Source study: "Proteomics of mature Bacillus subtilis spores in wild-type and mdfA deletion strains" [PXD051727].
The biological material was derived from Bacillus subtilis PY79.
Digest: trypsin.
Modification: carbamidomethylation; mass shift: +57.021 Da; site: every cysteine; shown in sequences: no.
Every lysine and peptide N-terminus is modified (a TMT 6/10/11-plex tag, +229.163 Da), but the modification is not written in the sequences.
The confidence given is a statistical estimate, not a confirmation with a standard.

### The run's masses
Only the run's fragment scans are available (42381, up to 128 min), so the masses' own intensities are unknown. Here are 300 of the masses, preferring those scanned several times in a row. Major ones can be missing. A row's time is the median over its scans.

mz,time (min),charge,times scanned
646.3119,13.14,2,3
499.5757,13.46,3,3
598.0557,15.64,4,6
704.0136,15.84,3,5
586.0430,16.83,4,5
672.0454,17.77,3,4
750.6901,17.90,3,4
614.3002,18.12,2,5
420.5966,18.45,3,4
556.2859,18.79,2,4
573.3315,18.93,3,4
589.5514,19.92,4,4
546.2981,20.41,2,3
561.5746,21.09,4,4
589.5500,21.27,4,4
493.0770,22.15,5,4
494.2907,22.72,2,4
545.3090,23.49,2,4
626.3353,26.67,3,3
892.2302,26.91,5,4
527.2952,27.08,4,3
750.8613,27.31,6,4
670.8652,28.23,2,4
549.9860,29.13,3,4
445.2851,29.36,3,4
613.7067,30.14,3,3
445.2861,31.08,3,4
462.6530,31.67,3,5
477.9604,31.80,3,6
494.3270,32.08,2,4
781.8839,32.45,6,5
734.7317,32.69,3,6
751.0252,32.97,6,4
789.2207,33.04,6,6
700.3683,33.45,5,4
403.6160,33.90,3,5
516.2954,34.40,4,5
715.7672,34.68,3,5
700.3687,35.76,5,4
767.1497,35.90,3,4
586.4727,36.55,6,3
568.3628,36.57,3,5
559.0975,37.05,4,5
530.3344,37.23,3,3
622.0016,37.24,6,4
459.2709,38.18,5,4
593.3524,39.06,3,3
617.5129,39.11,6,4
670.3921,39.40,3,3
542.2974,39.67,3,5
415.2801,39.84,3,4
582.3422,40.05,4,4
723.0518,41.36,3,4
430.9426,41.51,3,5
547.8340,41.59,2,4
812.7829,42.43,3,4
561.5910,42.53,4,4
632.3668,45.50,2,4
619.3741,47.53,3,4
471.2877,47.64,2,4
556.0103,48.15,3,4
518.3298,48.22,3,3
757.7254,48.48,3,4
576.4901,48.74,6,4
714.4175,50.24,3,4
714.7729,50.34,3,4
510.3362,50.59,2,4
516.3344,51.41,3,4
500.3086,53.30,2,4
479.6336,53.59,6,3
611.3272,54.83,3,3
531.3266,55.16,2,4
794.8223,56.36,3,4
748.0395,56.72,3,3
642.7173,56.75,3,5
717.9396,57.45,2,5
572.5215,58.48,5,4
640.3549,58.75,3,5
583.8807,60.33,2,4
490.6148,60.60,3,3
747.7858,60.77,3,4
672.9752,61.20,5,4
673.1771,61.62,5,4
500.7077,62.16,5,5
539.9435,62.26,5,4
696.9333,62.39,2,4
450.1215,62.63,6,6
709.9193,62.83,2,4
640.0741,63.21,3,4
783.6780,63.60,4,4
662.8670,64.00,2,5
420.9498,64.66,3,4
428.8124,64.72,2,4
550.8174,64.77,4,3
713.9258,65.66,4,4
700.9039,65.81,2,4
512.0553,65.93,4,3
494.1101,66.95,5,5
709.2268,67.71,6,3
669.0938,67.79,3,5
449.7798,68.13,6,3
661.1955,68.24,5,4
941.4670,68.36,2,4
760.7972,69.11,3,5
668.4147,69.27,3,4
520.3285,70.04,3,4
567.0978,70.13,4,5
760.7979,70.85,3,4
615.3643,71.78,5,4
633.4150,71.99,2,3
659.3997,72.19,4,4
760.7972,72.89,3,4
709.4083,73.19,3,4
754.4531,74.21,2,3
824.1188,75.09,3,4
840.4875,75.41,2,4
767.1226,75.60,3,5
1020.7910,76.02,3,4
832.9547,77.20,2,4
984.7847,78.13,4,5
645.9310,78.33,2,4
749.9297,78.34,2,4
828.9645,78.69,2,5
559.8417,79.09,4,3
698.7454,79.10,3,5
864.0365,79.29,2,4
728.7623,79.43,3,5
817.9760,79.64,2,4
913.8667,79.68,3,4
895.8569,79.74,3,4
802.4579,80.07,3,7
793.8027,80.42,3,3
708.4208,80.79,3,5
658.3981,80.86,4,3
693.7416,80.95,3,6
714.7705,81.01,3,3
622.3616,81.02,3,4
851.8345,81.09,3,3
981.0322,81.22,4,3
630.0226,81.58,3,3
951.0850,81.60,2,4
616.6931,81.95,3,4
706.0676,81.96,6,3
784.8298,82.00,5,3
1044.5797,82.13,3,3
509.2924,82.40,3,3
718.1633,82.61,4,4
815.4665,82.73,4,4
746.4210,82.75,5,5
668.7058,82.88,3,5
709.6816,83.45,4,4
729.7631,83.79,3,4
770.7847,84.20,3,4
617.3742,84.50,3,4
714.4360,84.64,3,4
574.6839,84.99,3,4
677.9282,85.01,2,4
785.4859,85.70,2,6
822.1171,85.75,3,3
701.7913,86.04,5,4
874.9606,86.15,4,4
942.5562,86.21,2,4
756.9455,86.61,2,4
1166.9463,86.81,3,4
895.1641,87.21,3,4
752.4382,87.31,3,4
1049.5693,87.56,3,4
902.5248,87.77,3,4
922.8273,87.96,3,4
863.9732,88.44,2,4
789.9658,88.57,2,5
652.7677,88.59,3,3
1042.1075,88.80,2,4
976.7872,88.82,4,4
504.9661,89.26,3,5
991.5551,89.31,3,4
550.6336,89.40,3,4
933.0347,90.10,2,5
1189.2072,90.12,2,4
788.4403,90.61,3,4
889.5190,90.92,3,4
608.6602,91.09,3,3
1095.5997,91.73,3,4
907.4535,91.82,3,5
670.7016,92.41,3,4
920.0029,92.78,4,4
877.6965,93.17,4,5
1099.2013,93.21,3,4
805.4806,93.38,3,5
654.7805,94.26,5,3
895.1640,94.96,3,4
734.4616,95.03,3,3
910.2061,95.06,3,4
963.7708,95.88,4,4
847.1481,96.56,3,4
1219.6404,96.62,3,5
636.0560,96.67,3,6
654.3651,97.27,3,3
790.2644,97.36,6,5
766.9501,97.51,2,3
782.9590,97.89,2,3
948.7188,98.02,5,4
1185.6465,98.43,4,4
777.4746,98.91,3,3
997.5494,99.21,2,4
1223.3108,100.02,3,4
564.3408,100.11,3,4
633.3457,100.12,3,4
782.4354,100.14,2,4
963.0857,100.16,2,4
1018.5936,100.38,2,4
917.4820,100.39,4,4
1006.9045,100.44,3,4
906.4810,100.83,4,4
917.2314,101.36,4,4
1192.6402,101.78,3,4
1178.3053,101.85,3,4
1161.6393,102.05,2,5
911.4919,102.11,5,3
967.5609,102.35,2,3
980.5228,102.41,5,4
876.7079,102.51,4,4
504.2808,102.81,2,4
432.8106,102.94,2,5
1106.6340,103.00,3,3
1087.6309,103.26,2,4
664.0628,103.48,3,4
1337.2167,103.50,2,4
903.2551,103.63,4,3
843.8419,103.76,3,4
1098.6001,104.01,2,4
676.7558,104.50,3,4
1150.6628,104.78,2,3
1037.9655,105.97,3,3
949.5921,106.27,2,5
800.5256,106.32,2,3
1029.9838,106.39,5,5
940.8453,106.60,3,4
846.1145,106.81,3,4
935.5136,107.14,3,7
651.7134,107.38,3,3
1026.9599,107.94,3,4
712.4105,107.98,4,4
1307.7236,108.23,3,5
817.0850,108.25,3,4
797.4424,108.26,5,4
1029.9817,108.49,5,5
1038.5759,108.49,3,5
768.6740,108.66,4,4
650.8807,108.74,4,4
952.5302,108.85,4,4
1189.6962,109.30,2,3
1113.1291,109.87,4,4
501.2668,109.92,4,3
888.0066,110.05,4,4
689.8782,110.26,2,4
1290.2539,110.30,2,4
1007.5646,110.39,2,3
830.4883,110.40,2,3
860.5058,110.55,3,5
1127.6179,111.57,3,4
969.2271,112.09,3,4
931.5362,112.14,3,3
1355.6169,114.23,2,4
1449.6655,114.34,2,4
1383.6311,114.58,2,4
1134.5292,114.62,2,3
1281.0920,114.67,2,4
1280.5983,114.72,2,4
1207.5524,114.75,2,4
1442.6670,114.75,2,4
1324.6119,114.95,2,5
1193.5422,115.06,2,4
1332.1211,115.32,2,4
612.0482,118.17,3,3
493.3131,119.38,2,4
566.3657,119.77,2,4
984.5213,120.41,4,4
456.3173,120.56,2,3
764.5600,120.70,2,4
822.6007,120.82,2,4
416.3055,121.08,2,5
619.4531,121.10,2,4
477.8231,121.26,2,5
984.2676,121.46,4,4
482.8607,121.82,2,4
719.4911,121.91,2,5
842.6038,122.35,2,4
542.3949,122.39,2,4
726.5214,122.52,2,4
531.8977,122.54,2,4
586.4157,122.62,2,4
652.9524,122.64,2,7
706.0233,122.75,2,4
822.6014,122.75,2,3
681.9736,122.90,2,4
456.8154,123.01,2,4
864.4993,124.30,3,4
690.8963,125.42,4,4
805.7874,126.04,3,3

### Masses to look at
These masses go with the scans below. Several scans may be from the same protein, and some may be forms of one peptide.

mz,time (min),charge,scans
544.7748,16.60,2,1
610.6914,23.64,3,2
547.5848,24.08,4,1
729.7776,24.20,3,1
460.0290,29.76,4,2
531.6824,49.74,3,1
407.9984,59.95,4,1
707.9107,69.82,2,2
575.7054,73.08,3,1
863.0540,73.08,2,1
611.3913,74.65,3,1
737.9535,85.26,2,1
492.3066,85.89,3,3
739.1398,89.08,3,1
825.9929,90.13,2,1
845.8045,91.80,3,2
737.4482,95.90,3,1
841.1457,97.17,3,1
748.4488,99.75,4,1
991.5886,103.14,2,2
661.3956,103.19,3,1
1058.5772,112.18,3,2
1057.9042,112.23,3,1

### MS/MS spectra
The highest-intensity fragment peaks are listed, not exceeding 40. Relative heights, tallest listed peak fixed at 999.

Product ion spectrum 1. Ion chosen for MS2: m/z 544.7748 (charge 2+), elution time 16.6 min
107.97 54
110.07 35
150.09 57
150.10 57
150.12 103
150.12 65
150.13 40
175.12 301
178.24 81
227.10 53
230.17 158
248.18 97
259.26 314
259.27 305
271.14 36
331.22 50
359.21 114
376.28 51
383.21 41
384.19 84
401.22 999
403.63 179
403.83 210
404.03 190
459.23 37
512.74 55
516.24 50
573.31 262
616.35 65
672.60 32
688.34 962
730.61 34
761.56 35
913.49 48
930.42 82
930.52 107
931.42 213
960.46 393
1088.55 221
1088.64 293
Matches: {"EVDDPER": "good, 95%"}
From: Glucose-1-phosphate thymidylyltransferase (rmlA, P39629)
Identified fragments: y1 (175.12), y3 (401.22), y4 (516.24), b1 (359.21), b3 (573.31), b4 (688.34), y3-H2O (383.21), y3-NH3 (384.19), a1 (331.22), prec (1088.55), internal PE (227.10), cleaved tag (230.17)

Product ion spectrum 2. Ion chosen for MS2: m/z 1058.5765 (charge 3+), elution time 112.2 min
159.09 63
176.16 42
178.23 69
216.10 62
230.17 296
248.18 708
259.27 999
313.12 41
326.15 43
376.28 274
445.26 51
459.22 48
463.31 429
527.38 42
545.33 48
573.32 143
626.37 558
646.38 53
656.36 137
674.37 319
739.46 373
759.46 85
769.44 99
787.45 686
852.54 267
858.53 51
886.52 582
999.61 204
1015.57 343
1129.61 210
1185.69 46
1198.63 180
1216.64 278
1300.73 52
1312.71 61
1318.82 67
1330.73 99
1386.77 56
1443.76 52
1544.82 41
Matches: {"TNQTLVENSLNTQLSNWFLLYSK as its M+2 isotope": "good, 95%"}
From: Metalloregulation DNA-binding stress protein (mrgA, P37960)
Identified fragments: y1 (376.28), y2 (463.31), y3 (626.37), y4 (739.46), y5 (852.54), y6 (999.61), y7 (1185.69), y9 (1386.77), b2 (445.26), b3 (573.32), b4 (674.37), b5 (787.45), b6 (886.52), b7 (1015.57), b8 (1129.61), b9 (1216.64), b11 (1443.76), b12 (1544.82), b4-H2O (656.36), b5-H2O (769.44), b9-H2O (1198.63), b10-NH3 (1312.71), a3 (545.33), a4 (646.38), a5 (759.46), a6 (858.53), internal NT (216.10), Imm-W (159.09), cleaved tag (230.17)

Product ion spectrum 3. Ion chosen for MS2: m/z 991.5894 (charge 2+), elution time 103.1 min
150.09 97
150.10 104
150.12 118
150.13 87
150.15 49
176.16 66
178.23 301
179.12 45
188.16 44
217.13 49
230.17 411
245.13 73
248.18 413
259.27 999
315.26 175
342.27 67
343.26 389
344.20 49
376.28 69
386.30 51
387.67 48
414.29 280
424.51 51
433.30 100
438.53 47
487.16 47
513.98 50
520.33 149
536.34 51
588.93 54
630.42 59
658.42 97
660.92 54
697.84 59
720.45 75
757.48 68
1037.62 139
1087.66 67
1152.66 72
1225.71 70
Matches: {"IAPFVSTGLFSLSGK": "firm, 99%"}
From: Coproporphyrinogen III oxidase (cgoX, P32397)
Identified fragments: y1 (376.28), y2 (433.30), y3 (520.33), y5 (720.45), y8 (1037.62), y10 (1225.71), b1 (343.26), b2 (414.29), b4 (658.42), b5 (757.48), a1 (315.26), a2 (386.30), a4 (630.42), internal PFV (344.20), cleaved tag (230.17)

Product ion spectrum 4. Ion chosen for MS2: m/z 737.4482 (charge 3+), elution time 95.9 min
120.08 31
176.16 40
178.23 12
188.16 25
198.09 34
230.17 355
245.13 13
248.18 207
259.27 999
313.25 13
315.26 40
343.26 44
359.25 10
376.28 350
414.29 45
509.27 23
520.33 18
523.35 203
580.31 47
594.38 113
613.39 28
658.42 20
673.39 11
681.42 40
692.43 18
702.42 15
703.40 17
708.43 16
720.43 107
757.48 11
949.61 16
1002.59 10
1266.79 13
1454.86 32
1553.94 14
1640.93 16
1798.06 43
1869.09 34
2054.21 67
Matches: {"IAPFVSTGLFSLSGKAR as its M+1 isotope": "fair, 75%"}
From: Coproporphyrinogen III oxidase (cgoX, P32397), if the peptide is right
Identified fragments: b1 (343.26), b2 (414.29), b4 (658.42), b5 (757.48), b8 (1002.59), a1 (315.26), Imm-F (120.08), cleaved tag (230.17)

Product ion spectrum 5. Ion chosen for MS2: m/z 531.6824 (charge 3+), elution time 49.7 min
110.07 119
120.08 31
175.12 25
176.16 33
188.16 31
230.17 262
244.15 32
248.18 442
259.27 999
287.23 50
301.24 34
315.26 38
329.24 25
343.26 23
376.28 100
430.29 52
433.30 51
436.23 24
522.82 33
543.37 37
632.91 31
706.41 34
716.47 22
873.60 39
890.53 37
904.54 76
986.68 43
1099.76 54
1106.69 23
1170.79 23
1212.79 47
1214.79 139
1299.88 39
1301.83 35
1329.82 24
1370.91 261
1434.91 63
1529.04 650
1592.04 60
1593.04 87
Matches: {"SLILGM[+15.9949]KK": "speculative, 25%"}
From: Coproporphyrinogen III oxidase (cgoX, P32397), if the peptide is right
Identified fragments: y1 (376.28), b2 (430.29), b3 (543.37), y4-CH4SO (873.60), y5-CH4SO (986.68), y6-CH4SO (1099.76), prec (1593.04), cleaved tag (230.17)

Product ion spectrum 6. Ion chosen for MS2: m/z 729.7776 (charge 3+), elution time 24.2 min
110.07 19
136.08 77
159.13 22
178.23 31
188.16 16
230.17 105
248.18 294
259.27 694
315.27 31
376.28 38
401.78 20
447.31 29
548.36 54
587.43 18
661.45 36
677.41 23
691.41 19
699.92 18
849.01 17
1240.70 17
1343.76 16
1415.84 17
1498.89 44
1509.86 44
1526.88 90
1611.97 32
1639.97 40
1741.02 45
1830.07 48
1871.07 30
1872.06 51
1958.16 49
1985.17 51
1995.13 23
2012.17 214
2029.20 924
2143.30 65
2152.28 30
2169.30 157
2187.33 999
Matches: {"KTRPQGSGQQLTAK": "good, 90%"}
From: Coproporphyrinogen III oxidase (cgoX, P32397)
Identified fragments: y1 (376.28), y2 (447.31), y3 (548.36), y4 (661.45), y11 (1343.76), b1 (587.43), b9^2+ (699.92), b10 (1526.88), b11 (1639.97), b12 (1741.02), b9-NH3^2+ (691.41), b10-NH3 (1509.86), a10 (1498.89), a11 (1611.97), prec (2187.33), cleaved tag (230.17)

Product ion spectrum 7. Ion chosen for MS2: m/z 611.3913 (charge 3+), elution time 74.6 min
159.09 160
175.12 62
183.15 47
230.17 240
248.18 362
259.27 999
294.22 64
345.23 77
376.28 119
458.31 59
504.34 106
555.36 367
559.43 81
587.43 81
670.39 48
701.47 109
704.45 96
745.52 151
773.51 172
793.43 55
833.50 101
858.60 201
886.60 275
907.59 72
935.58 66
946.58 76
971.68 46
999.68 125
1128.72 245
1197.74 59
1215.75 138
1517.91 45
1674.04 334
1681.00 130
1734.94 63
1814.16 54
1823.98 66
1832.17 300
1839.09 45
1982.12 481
Matches: {"KWLLESLQK": "firm, 99%"}
From: UPF0702 transmembrane protein YrbG (yrbG, O32050)
Identified fragments: y1 (376.28), y2 (504.34), y4 (704.45), y5 (833.50), y6 (946.58), b1 (587.43), b1^2+ (294.22), b2 (773.51), b3 (886.60), b4 (999.68), b5 (1128.72), b6 (1215.75), b6-H2O (1197.74), a1 (559.43), a2 (745.52), a3 (858.60), a4 (971.68), prec (1832.17), Imm-W (159.09), cleaved tag (230.17)

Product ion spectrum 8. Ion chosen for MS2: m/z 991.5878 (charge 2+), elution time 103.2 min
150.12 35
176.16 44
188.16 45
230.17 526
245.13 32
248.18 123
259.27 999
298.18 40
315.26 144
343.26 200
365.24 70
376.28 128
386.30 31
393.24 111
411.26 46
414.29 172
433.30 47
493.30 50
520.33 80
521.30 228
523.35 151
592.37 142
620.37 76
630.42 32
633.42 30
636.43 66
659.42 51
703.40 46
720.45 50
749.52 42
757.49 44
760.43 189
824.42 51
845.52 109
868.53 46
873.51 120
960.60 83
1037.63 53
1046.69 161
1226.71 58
The same precursor as scan 3 and at about the same time. The peaks in common include scan 3's b1, b2, b5, y1, y2, y3, y5 and y8.
Matches: {"IAPFVSTGLFSLSGK": "firm, 99%"}
From: Coproporphyrinogen III oxidase (cgoX, P32397)
Identified fragments: y1 (376.28), y2 (433.30), y3 (520.33), y4 (633.42), y5 (720.45), y8 (1037.63), b1 (343.26), b2 (414.29), b5 (757.49), a1 (315.26), a2 (386.30), cleaved tag (230.17)
Likely also present: YQVM[+15.9949]GIPSLLIFK (2+), giving b2 (521.30), y2 (523.35), b3 (620.37), y3 (636.43), y4 (749.52), b5 (824.42), y7 (1046.69)

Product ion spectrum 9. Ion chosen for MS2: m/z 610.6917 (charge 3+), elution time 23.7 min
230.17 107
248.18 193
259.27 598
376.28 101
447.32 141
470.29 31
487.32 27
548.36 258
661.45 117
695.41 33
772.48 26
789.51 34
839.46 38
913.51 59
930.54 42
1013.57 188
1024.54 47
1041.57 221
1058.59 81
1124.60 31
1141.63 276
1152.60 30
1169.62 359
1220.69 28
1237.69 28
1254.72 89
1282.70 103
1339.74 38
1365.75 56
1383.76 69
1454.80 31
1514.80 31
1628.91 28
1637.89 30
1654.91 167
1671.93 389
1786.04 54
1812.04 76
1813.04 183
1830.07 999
Relative to scan 6, the neutral mass is about 357.26 Da lighter. The peaks in common include scan 6's y1, y2, y3 and y4. Shifted by that mass: that scan's b10 to 1169.62 (b9 here), b11 to 1282.70 (b10 here), b12 to 1383.76 (b11 here).
Matches: {"TRPQGSGQQLTAK": "firm, 99%"}
From: Coproporphyrinogen III oxidase (cgoX, P32397)
Identified fragments: y1 (376.28), y2 (447.32), y3 (548.36), y4 (661.45), y5 (789.51), b2 (487.32), b7 (913.51), b8 (1041.57), b9 (1169.62), b10 (1282.70), b11 (1383.76), b12 (1454.80), y5-NH3 (772.48), b2-NH3 (470.29), b4-NH3 (695.41), b6-NH3 (839.46), b8-NH3 (1024.54), b9-NH3 (1152.60), b11-H2O (1365.75), a8 (1013.57), a9 (1141.63), a10 (1254.72), prec (1830.07), cleaved tag (230.17)

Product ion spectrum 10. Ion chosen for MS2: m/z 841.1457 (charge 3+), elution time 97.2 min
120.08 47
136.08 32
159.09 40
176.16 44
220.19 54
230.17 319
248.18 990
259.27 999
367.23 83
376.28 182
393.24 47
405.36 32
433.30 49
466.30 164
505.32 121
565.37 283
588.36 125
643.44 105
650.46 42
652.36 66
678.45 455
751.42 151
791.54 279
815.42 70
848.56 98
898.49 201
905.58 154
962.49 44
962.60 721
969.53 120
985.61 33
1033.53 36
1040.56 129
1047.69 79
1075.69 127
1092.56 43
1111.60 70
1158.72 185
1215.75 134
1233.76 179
Matches: {"HVVIIGGGITGLAAAFYM[+15.9949]EK": "firm, 99%"}
From: Coproporphyrinogen III oxidase (cgoX, P32397)
Identified fragments: y1 (376.28), y2 (505.32), y3 (652.36), y4 (815.42), y5 (962.49), y6 (1033.53), b1 (367.23), b2 (466.30), b3 (565.37), b4 (678.45), b5 (791.54), b6 (848.56), b7 (905.58), b8 (962.60), b9 (1075.69), b11 (1233.76), y3-CH4SO (588.36), y4-CH4SO (751.42), y5-CH4SO (898.49), y6-CH4SO (969.53), y7-CH4SO (1040.56), y8-CH4SO (1111.60), b10-H2O (1158.72), b11-H2O (1215.75), a4 (650.46), a9 (1047.69), Imm-F (120.08), Imm-Y (136.08), cleaved tag (230.17)

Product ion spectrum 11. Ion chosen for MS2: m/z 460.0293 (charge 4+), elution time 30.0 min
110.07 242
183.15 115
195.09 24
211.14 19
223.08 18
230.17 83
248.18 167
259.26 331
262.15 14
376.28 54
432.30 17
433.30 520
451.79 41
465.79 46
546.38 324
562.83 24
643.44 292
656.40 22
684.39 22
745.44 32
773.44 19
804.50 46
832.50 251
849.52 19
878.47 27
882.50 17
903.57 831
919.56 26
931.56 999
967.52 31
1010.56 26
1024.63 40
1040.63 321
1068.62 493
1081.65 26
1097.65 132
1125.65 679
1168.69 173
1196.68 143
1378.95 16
Matches: none found

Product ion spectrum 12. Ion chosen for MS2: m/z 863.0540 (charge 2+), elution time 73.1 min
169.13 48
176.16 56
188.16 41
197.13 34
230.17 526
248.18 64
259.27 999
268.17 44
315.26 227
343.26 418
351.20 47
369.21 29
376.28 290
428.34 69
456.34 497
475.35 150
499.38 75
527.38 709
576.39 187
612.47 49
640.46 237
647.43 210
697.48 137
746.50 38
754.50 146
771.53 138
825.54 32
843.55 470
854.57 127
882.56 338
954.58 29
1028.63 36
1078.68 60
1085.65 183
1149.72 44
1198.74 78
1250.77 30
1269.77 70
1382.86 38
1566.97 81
Matches: {"LLAIGGQPVATVK": "firm, 99%"}
From: Metalloregulation DNA-binding stress protein (mrgA, P37960)
Identified fragments: y1 (376.28), y2 (475.35), y3 (576.39), y4 (647.43), y5 (746.50), y6 (843.55), y8 (1028.63), y9 (1085.65), y10 (1198.74), y11 (1269.77), y12 (1382.86), b1 (343.26), b2 (456.34), b3 (527.38), b4 (640.46), b5 (697.48), b6 (754.50), b7 (882.56), b9 (1078.68), b10 (1149.72), b11 (1250.77), y6-H2O (825.54), y7-NH3 (954.58), a1 (315.26), a2 (428.34), a3 (499.38), a4 (612.47), a7 (854.57), internal PV-CO (169.13), internal PV (197.13), internal PVA (268.17), internal PVAT (369.21), cleaved tag (230.17)

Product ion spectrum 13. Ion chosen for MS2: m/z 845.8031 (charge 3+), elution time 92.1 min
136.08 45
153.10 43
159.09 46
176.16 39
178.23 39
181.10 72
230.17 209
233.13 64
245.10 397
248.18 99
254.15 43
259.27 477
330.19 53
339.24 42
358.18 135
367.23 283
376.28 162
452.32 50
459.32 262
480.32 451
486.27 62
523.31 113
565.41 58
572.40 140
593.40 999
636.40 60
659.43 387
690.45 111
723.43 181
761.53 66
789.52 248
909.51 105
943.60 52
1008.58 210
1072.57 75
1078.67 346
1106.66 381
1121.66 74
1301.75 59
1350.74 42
Matches: {"HLLPVGPYPM[+15.9949]IYWSIM[+15.9949]K": "firm, 99%"}
From: Glucose-1-phosphate thymidylyltransferase (rmlA, P39629)
Identified fragments: y1 (376.28), y2 (523.31), y3 (636.40), y4 (723.43), y5 (909.51), y6 (1072.57), b1 (367.23), b2 (480.32), b3 (593.40), b4 (690.45), b5 (789.52), b7 (943.60), b8 (1106.66), b10 (1350.74), y2-CH4SO (459.32), y3-CH4SO (572.40), y4-CH4SO (659.43), y6-CH4SO (1008.58), y7-CH4SO (1121.66), a1 (339.24), a2 (452.32), a3 (565.41), a5 (761.53), a8 (1078.67), internal PM[+15.9949] (245.10), internal PVG (254.15), internal PYP (358.18), Imm-Y (136.08), Imm-W (159.09), cleaved tag (230.17)

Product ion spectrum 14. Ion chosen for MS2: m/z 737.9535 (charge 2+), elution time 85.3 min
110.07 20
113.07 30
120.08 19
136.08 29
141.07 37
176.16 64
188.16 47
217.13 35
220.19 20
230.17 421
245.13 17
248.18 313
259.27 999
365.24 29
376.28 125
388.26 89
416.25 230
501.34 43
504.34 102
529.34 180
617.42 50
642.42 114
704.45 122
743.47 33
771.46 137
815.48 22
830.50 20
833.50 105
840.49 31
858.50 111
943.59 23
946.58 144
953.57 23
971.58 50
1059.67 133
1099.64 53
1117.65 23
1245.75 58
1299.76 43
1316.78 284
Against scan 7, this peptide measures about 357.26 Da lighter. Shared peaks include that scan's y1, y2, y4, y5 and y6. Shifted by that mass: that scan's b2 to 416.25 (b1 here), b3 to 529.34 (b2 here), b4 to 642.42 (b3 here), b5 to 771.46 (b4 here), b6 to 858.50 (b5 here).
Matches: {"WLLESLQK": "firm, 99%"}
From: UPF0702 transmembrane protein YrbG (yrbG, O32050)
Identified fragments: y1 (376.28), y2 (504.34), y3 (617.42), y4 (704.45), y5 (833.50), y6 (946.58), y7 (1059.67), b1 (416.25), b2 (529.34), b3 (642.42), b4 (771.46), b5 (858.50), b6 (971.58), b7 (1099.64), y5-H2O (815.48), b5-H2O (840.49), b6-H2O (953.57), a1 (388.26), a2 (501.34), a4 (743.47), a5 (830.50), a6 (943.59), cleaved tag (230.17)

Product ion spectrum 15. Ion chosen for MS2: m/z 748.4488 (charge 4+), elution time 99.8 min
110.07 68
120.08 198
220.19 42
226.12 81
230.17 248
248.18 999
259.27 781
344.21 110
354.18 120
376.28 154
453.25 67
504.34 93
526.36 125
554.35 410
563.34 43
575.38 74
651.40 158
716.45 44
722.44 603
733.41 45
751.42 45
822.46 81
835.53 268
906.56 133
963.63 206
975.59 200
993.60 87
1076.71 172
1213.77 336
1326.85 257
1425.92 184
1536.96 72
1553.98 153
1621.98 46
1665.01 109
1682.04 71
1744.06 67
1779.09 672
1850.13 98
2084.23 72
Matches: not identified

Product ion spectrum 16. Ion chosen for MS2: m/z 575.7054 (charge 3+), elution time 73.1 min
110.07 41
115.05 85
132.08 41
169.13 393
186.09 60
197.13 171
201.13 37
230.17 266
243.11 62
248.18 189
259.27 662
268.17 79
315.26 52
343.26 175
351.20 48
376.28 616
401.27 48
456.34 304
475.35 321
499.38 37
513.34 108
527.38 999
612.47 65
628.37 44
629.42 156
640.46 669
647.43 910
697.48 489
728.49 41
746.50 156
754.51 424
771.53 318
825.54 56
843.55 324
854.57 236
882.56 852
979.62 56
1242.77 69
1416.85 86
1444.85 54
The same neutral mass as scan 12, in a different charge state and at about the same time. Shared peaks include scan 12's b5, b6, b7, y1, y2, y4, y5 and y6.
Matches: {"LLAIGGQPVATVK": "firm, 99%"}
From: Metalloregulation DNA-binding stress protein (mrgA, P37960)
Identified fragments: y1 (376.28), y2 (475.35), y4 (647.43), y5 (746.50), y6 (843.55), b1 (343.26), b2 (456.34), b3 (527.38), b4 (640.46), b5 (697.48), b6 (754.51), b7 (882.56), b8 (979.62), y4-H2O (629.42), y5-H2O (728.49), y6-H2O (825.54), a1 (315.26), a3 (499.38), a4 (612.47), a7 (854.57), internal GG (115.05), internal PV-CO (169.13), internal GQ (186.09), internal PV (197.13), internal GGQ (243.11), internal PVA (268.17), cleaved tag (230.17)

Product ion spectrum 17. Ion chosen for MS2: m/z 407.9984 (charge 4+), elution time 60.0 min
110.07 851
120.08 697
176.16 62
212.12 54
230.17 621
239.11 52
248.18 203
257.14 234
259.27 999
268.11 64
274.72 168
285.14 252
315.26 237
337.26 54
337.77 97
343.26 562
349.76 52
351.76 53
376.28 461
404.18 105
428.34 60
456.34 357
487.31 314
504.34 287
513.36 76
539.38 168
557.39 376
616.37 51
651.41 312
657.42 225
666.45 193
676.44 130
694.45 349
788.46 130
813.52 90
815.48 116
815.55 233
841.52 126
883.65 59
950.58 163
Matches: {"LLTHFHFQK": "firm, 99%"}
From: Proline-responsive transcriptional activator PutR (putR, P94393)
Identified fragments: y1 (376.28), y2 (504.34), y3 (651.41), y4 (788.46), b1 (343.26), b2 (456.34), b3 (557.39), b4 (694.45), b5 (841.52), y2-NH3 (487.31), b3-H2O (539.38), b4-H2O (676.44), a1 (315.26), a2 (428.34), a4 (666.45), a5 (813.52), internal TH (239.11), internal HF-CO (257.14), internal HF (285.14), Imm-H (110.07), Imm-F (120.08), cleaved tag (230.17)

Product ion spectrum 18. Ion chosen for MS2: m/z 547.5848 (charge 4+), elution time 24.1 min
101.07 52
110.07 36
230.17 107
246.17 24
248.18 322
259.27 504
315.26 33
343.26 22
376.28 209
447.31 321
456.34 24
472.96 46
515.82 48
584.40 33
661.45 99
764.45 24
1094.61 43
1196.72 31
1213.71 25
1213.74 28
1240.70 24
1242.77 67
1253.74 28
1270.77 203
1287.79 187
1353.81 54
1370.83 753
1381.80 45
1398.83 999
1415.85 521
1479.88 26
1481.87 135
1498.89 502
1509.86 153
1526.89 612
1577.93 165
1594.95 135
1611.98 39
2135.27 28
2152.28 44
Same neutral mass as scan 6, in a different charge state and at about the same time. The peaks in common include scan 6's b10, y1, y2 and y4.
Matches: {"KTRPQGSGQQLTAK": "good, 90%"}
From: Coproporphyrinogen III oxidase (cgoX, P32397)
Identified fragments: y1 (376.28), y2 (447.31), y4 (661.45), b7 (1213.74), b8 (1270.77), b9 (1398.83), b10 (1526.89), b7-NH3 (1196.72), b8-NH3 (1253.74), b9-NH3 (1381.80), b10-NH3 (1509.86), a8 (1242.77), a9 (1370.83), a10 (1498.89), Imm-Q (101.07), cleaved tag (230.17)

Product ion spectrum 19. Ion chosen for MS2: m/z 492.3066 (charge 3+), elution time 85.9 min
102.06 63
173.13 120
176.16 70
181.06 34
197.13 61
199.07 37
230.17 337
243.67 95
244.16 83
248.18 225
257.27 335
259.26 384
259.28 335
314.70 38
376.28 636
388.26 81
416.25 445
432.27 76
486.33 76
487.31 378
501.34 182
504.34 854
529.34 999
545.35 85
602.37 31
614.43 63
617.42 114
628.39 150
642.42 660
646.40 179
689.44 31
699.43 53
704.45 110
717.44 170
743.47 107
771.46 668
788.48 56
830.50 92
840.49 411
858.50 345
Same neutral mass as scan 14, at another charge. Shared peaks include scan 14's b2, b3, b4, b5, y1, y2, y3 and y4.
Matches: {"WLLESLQK": "firm, 99%"}
From: UPF0702 transmembrane protein YrbG (yrbG, O32050)
Identified fragments: y1 (376.28), y2 (504.34), y3 (617.42), y4 (704.45), b1 (416.25), b2 (529.34), b3 (642.42), b4 (771.46), b5 (858.50), y2-H2O (486.33), y2-NH3 (487.31), y2-NH3^2+ (244.16), b5-H2O (840.49), a1 (388.26), a2 (501.34), a3 (614.43), a4 (743.47), a5 (830.50), Imm-E (102.06), cleaved tag (230.17)

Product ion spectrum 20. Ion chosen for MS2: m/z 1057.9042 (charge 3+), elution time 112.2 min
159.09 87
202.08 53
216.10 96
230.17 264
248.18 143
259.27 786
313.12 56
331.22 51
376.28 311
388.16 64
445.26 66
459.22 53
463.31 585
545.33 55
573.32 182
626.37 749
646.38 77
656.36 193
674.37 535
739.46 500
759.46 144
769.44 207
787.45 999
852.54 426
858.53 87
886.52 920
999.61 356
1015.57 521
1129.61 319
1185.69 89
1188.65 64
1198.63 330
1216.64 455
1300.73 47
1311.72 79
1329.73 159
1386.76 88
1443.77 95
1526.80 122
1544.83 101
Matches: {"TNQTLVENSLNTQLSNWFLLYSK": "firm, 99%"}
From: Metalloregulation DNA-binding stress protein (mrgA, P37960)
Identified fragments: y1 (376.28), y2 (463.31), y3 (626.37), y4 (739.46), y5 (852.54), y6 (999.61), y7 (1185.69), y9 (1386.76), b1 (331.22), b2 (445.26), b3 (573.32), b4 (674.37), b5 (787.45), b6 (886.52), b7 (1015.57), b8 (1129.61), b9 (1216.64), b10 (1329.73), b11 (1443.77), b12 (1544.83), b4-H2O (656.36), b5-H2O (769.44), b9-H2O (1198.63), b10-H2O (1311.72), b12-H2O (1526.80), a3 (545.33), a4 (646.38), a5 (759.46), a6 (858.53), a9 (1188.65), internal NS (202.08), internal NT (216.10), internal SNW (388.16), Imm-W (159.09), cleaved tag (230.17)

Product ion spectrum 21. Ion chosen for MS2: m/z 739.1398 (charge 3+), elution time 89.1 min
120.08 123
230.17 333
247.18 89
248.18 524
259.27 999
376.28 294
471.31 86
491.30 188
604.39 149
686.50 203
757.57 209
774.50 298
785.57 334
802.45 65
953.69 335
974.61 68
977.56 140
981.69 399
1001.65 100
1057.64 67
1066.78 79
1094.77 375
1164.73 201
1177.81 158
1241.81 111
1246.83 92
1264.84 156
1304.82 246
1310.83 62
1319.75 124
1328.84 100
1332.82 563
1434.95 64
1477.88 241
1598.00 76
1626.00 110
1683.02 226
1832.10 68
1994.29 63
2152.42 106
Matches: {"VKVPVLM[+15.9949]SIGLIDK": "firm, 99%"}
From: Cephalosporin-C deacetylase (cah, P94388)
Identified fragments: y1 (376.28), y2 (491.30), y3 (604.39), y5 (774.50), y7 (974.61), b2 (686.50), b3 (785.57), b5 (981.69), b6 (1094.77), b7 (1241.81), b8 (1328.84), b7-CH4SO (1177.81), b8-CH4SO (1264.84), b8-H2O (1310.83), b10-CH4SO (1434.95), a3 (757.57), a5 (953.69), a6 (1066.78), cleaved tag (230.17)

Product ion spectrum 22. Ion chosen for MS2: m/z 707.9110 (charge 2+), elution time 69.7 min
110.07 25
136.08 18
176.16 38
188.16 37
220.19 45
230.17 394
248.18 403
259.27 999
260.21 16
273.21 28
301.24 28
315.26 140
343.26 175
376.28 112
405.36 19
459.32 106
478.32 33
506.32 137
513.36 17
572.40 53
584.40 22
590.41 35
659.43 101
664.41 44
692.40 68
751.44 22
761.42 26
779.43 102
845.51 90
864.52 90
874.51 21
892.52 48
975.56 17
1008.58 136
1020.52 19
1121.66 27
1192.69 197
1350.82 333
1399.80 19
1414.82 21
Matches: {"IYWSIM[+15.9949]K": "firm, 99%"}
From: Glucose-1-phosphate thymidylyltransferase (rmlA, P39629)
Identified fragments: y1 (376.28), b1 (343.26), b2 (506.32), b3 (692.40), b4 (779.43), b5 (892.52), y2-CH4SO (459.32), y3-CH4SO (572.40), y4-CH4SO (659.43), y5-CH4SO (845.51), y6-CH4SO (1008.58), b4-H2O (761.42), b5-H2O (874.51), b6-CH4SO (975.56), a1 (315.26), a2 (478.32), a3 (664.41), a4 (751.44), a5 (864.52), prec (1414.82), Imm-Y (136.08), cleaved tag (230.17)

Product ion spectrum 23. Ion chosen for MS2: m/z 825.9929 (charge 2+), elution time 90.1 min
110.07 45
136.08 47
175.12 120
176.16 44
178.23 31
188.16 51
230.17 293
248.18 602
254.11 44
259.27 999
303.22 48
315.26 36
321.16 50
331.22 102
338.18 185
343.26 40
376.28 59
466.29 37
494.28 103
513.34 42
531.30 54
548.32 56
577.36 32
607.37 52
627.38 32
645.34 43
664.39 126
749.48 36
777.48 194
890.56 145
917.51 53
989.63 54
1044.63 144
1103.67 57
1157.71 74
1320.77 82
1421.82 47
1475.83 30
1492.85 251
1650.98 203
Matches: {"TYIGLIVNPLYR": "firm, 99%"}
From: Uncharacterized N-acetyltransferase YfmK (yfmK, O34536)
Identified fragments: y1 (175.12), y2 (338.18), y4 (548.32), y9 (1044.63), y10 (1157.71), y11 (1320.77), b1 (331.22), b2 (494.28), b3 (607.37), b4 (664.39), b5 (777.48), b6 (890.56), b7 (989.63), b8 (1103.67), y2-NH3 (321.16), y4-NH3 (531.30), y5-NH3 (645.34), a1 (303.22), a2 (466.29), a5 (749.48), prec (1650.98), Imm-Y (136.08), cleaved tag (230.17)

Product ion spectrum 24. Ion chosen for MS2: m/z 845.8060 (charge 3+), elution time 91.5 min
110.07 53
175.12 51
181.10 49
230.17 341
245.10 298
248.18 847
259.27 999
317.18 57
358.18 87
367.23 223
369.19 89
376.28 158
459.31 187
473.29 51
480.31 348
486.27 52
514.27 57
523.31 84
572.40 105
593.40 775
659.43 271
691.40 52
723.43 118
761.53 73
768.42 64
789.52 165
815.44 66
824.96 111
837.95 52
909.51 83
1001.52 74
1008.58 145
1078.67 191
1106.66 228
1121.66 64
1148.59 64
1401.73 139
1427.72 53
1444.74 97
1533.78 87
The same precursor as scan 13. The peaks in common include that scan's b2, b3, b5, b8, y1, y2, y4 and y5.
Matches: {"HLLPVGPYPM[+15.9949]IYWSIM[+15.9949]K": "good, 90%"}
From: Glucose-1-phosphate thymidylyltransferase (rmlA, P39629)
Identified fragments: y1 (376.28), y2 (523.31), y4 (723.43), y5 (909.51), b1 (367.23), b2 (480.31), b3 (593.40), b5 (789.52), b8 (1106.66), y2-CH4SO (459.31), y3-CH4SO (572.40), y4-CH4SO (659.43), y6-CH4SO (1008.58), y7-CH4SO (1121.66), a5 (761.53), a8 (1078.67), internal PYP (358.18), Imm-H (110.07), cleaved tag (230.17)

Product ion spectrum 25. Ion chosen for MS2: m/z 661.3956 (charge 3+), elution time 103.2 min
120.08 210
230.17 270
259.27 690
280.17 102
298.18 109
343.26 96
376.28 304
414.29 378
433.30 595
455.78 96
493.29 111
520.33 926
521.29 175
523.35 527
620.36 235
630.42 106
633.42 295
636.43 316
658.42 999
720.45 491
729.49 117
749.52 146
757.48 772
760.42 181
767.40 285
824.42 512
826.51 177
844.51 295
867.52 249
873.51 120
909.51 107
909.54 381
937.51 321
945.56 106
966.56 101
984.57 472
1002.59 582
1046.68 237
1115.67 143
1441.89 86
The same neutral mass as scan 3, in a different charge state and at about the same time. Recurring here: scan 3's b1, b2, b4, b5, y1, y2, y3 and y5.
Matches: {"IAPFVSTGLFSLSGK": "firm, 99%"}
From: Coproporphyrinogen III oxidase (cgoX, P32397)
Identified fragments: y1 (376.28), y2 (433.30), y3 (520.33), y4 (633.42), y5 (720.45), y6 (867.52), b1 (343.26), b2 (414.29), b4 (658.42), b5 (757.48), b6 (844.51), b7 (945.56), b8 (1002.59), b9 (1115.67), b6-H2O (826.51), b8-H2O (984.57), a4 (630.42), a5 (729.49), Imm-F (120.08), cleaved tag (230.17)

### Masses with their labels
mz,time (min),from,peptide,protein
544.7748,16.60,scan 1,EVDDPER,rmlA
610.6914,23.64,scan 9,TRPQGSGQQLTAK,cgoX
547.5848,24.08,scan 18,KTRPQGSGQQLTAK,cgoX
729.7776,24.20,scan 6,KTRPQGSGQQLTAK,cgoX
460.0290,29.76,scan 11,unknown,-
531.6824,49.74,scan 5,SLILGM[+15.9949]KK (only a guess),"cgoX, if the peptide is right"
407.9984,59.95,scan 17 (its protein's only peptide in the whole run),LLTHFHFQK,putR (rests on one peptide)
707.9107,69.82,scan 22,IYWSIM[+15.9949]K,rmlA
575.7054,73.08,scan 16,LLAIGGQPVATVK,mrgA
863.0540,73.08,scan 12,LLAIGGQPVATVK,mrgA
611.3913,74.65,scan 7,KWLLESLQK,yrbG
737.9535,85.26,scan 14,WLLESLQK,yrbG
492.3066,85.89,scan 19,WLLESLQK,yrbG
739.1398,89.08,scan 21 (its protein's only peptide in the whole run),VKVPVLM[+15.9949]SIGLIDK,cah (rests on one peptide)
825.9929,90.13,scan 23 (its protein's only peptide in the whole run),TYIGLIVNPLYR,yfmK (rests on one peptide)
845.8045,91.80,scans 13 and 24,HLLPVGPYPM[+15.9949]IYWSIM[+15.9949]K,rmlA
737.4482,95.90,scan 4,IAPFVSTGLFSLSGKAR as its M+1 isotope (uncertain),"cgoX, if the peptide is right"
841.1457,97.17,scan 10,HVVIIGGGITGLAAAFYM[+15.9949]EK,cgoX
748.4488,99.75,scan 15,unknown,-
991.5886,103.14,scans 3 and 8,IAPFVSTGLFSLSGK,cgoX
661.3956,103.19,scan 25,IAPFVSTGLFSLSGK,cgoX
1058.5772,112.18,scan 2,TNQTLVENSLNTQLSNWFLLYSK as its M+2 isotope,mrgA
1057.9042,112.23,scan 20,TNQTLVENSLNTQLSNWFLLYSK,mrgA

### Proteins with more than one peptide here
- Scans 1, 13, 22 and 24: 3 peptides of Glucose-1-phosphate thymidylyltransferase (rmlA, P39629). These scans cover residues 24-40 and 135-141 of its 246 residues.
- Scans 2, 12, 16 and 20: 2 peptides of Metalloregulation DNA-binding stress protein (mrgA, P37960). These scans cover residues 8-30 and 68-80 of its 153 residues.
- Scans 3, 6, 8, 9, 10, 18 and 25: 4 peptides of Coproporphyrinogen III oxidase (cgoX, P32397). These scans cover residues 7-26, 118-132 and 209-222 of its 470 residues. Scans 4 and 5 may belong here too.
- Scans 7, 14 and 19: 2 peptides of UPF0702 transmembrane protein YrbG (yrbG, O32050). These scans cover residues 181-189 of its 218 residues.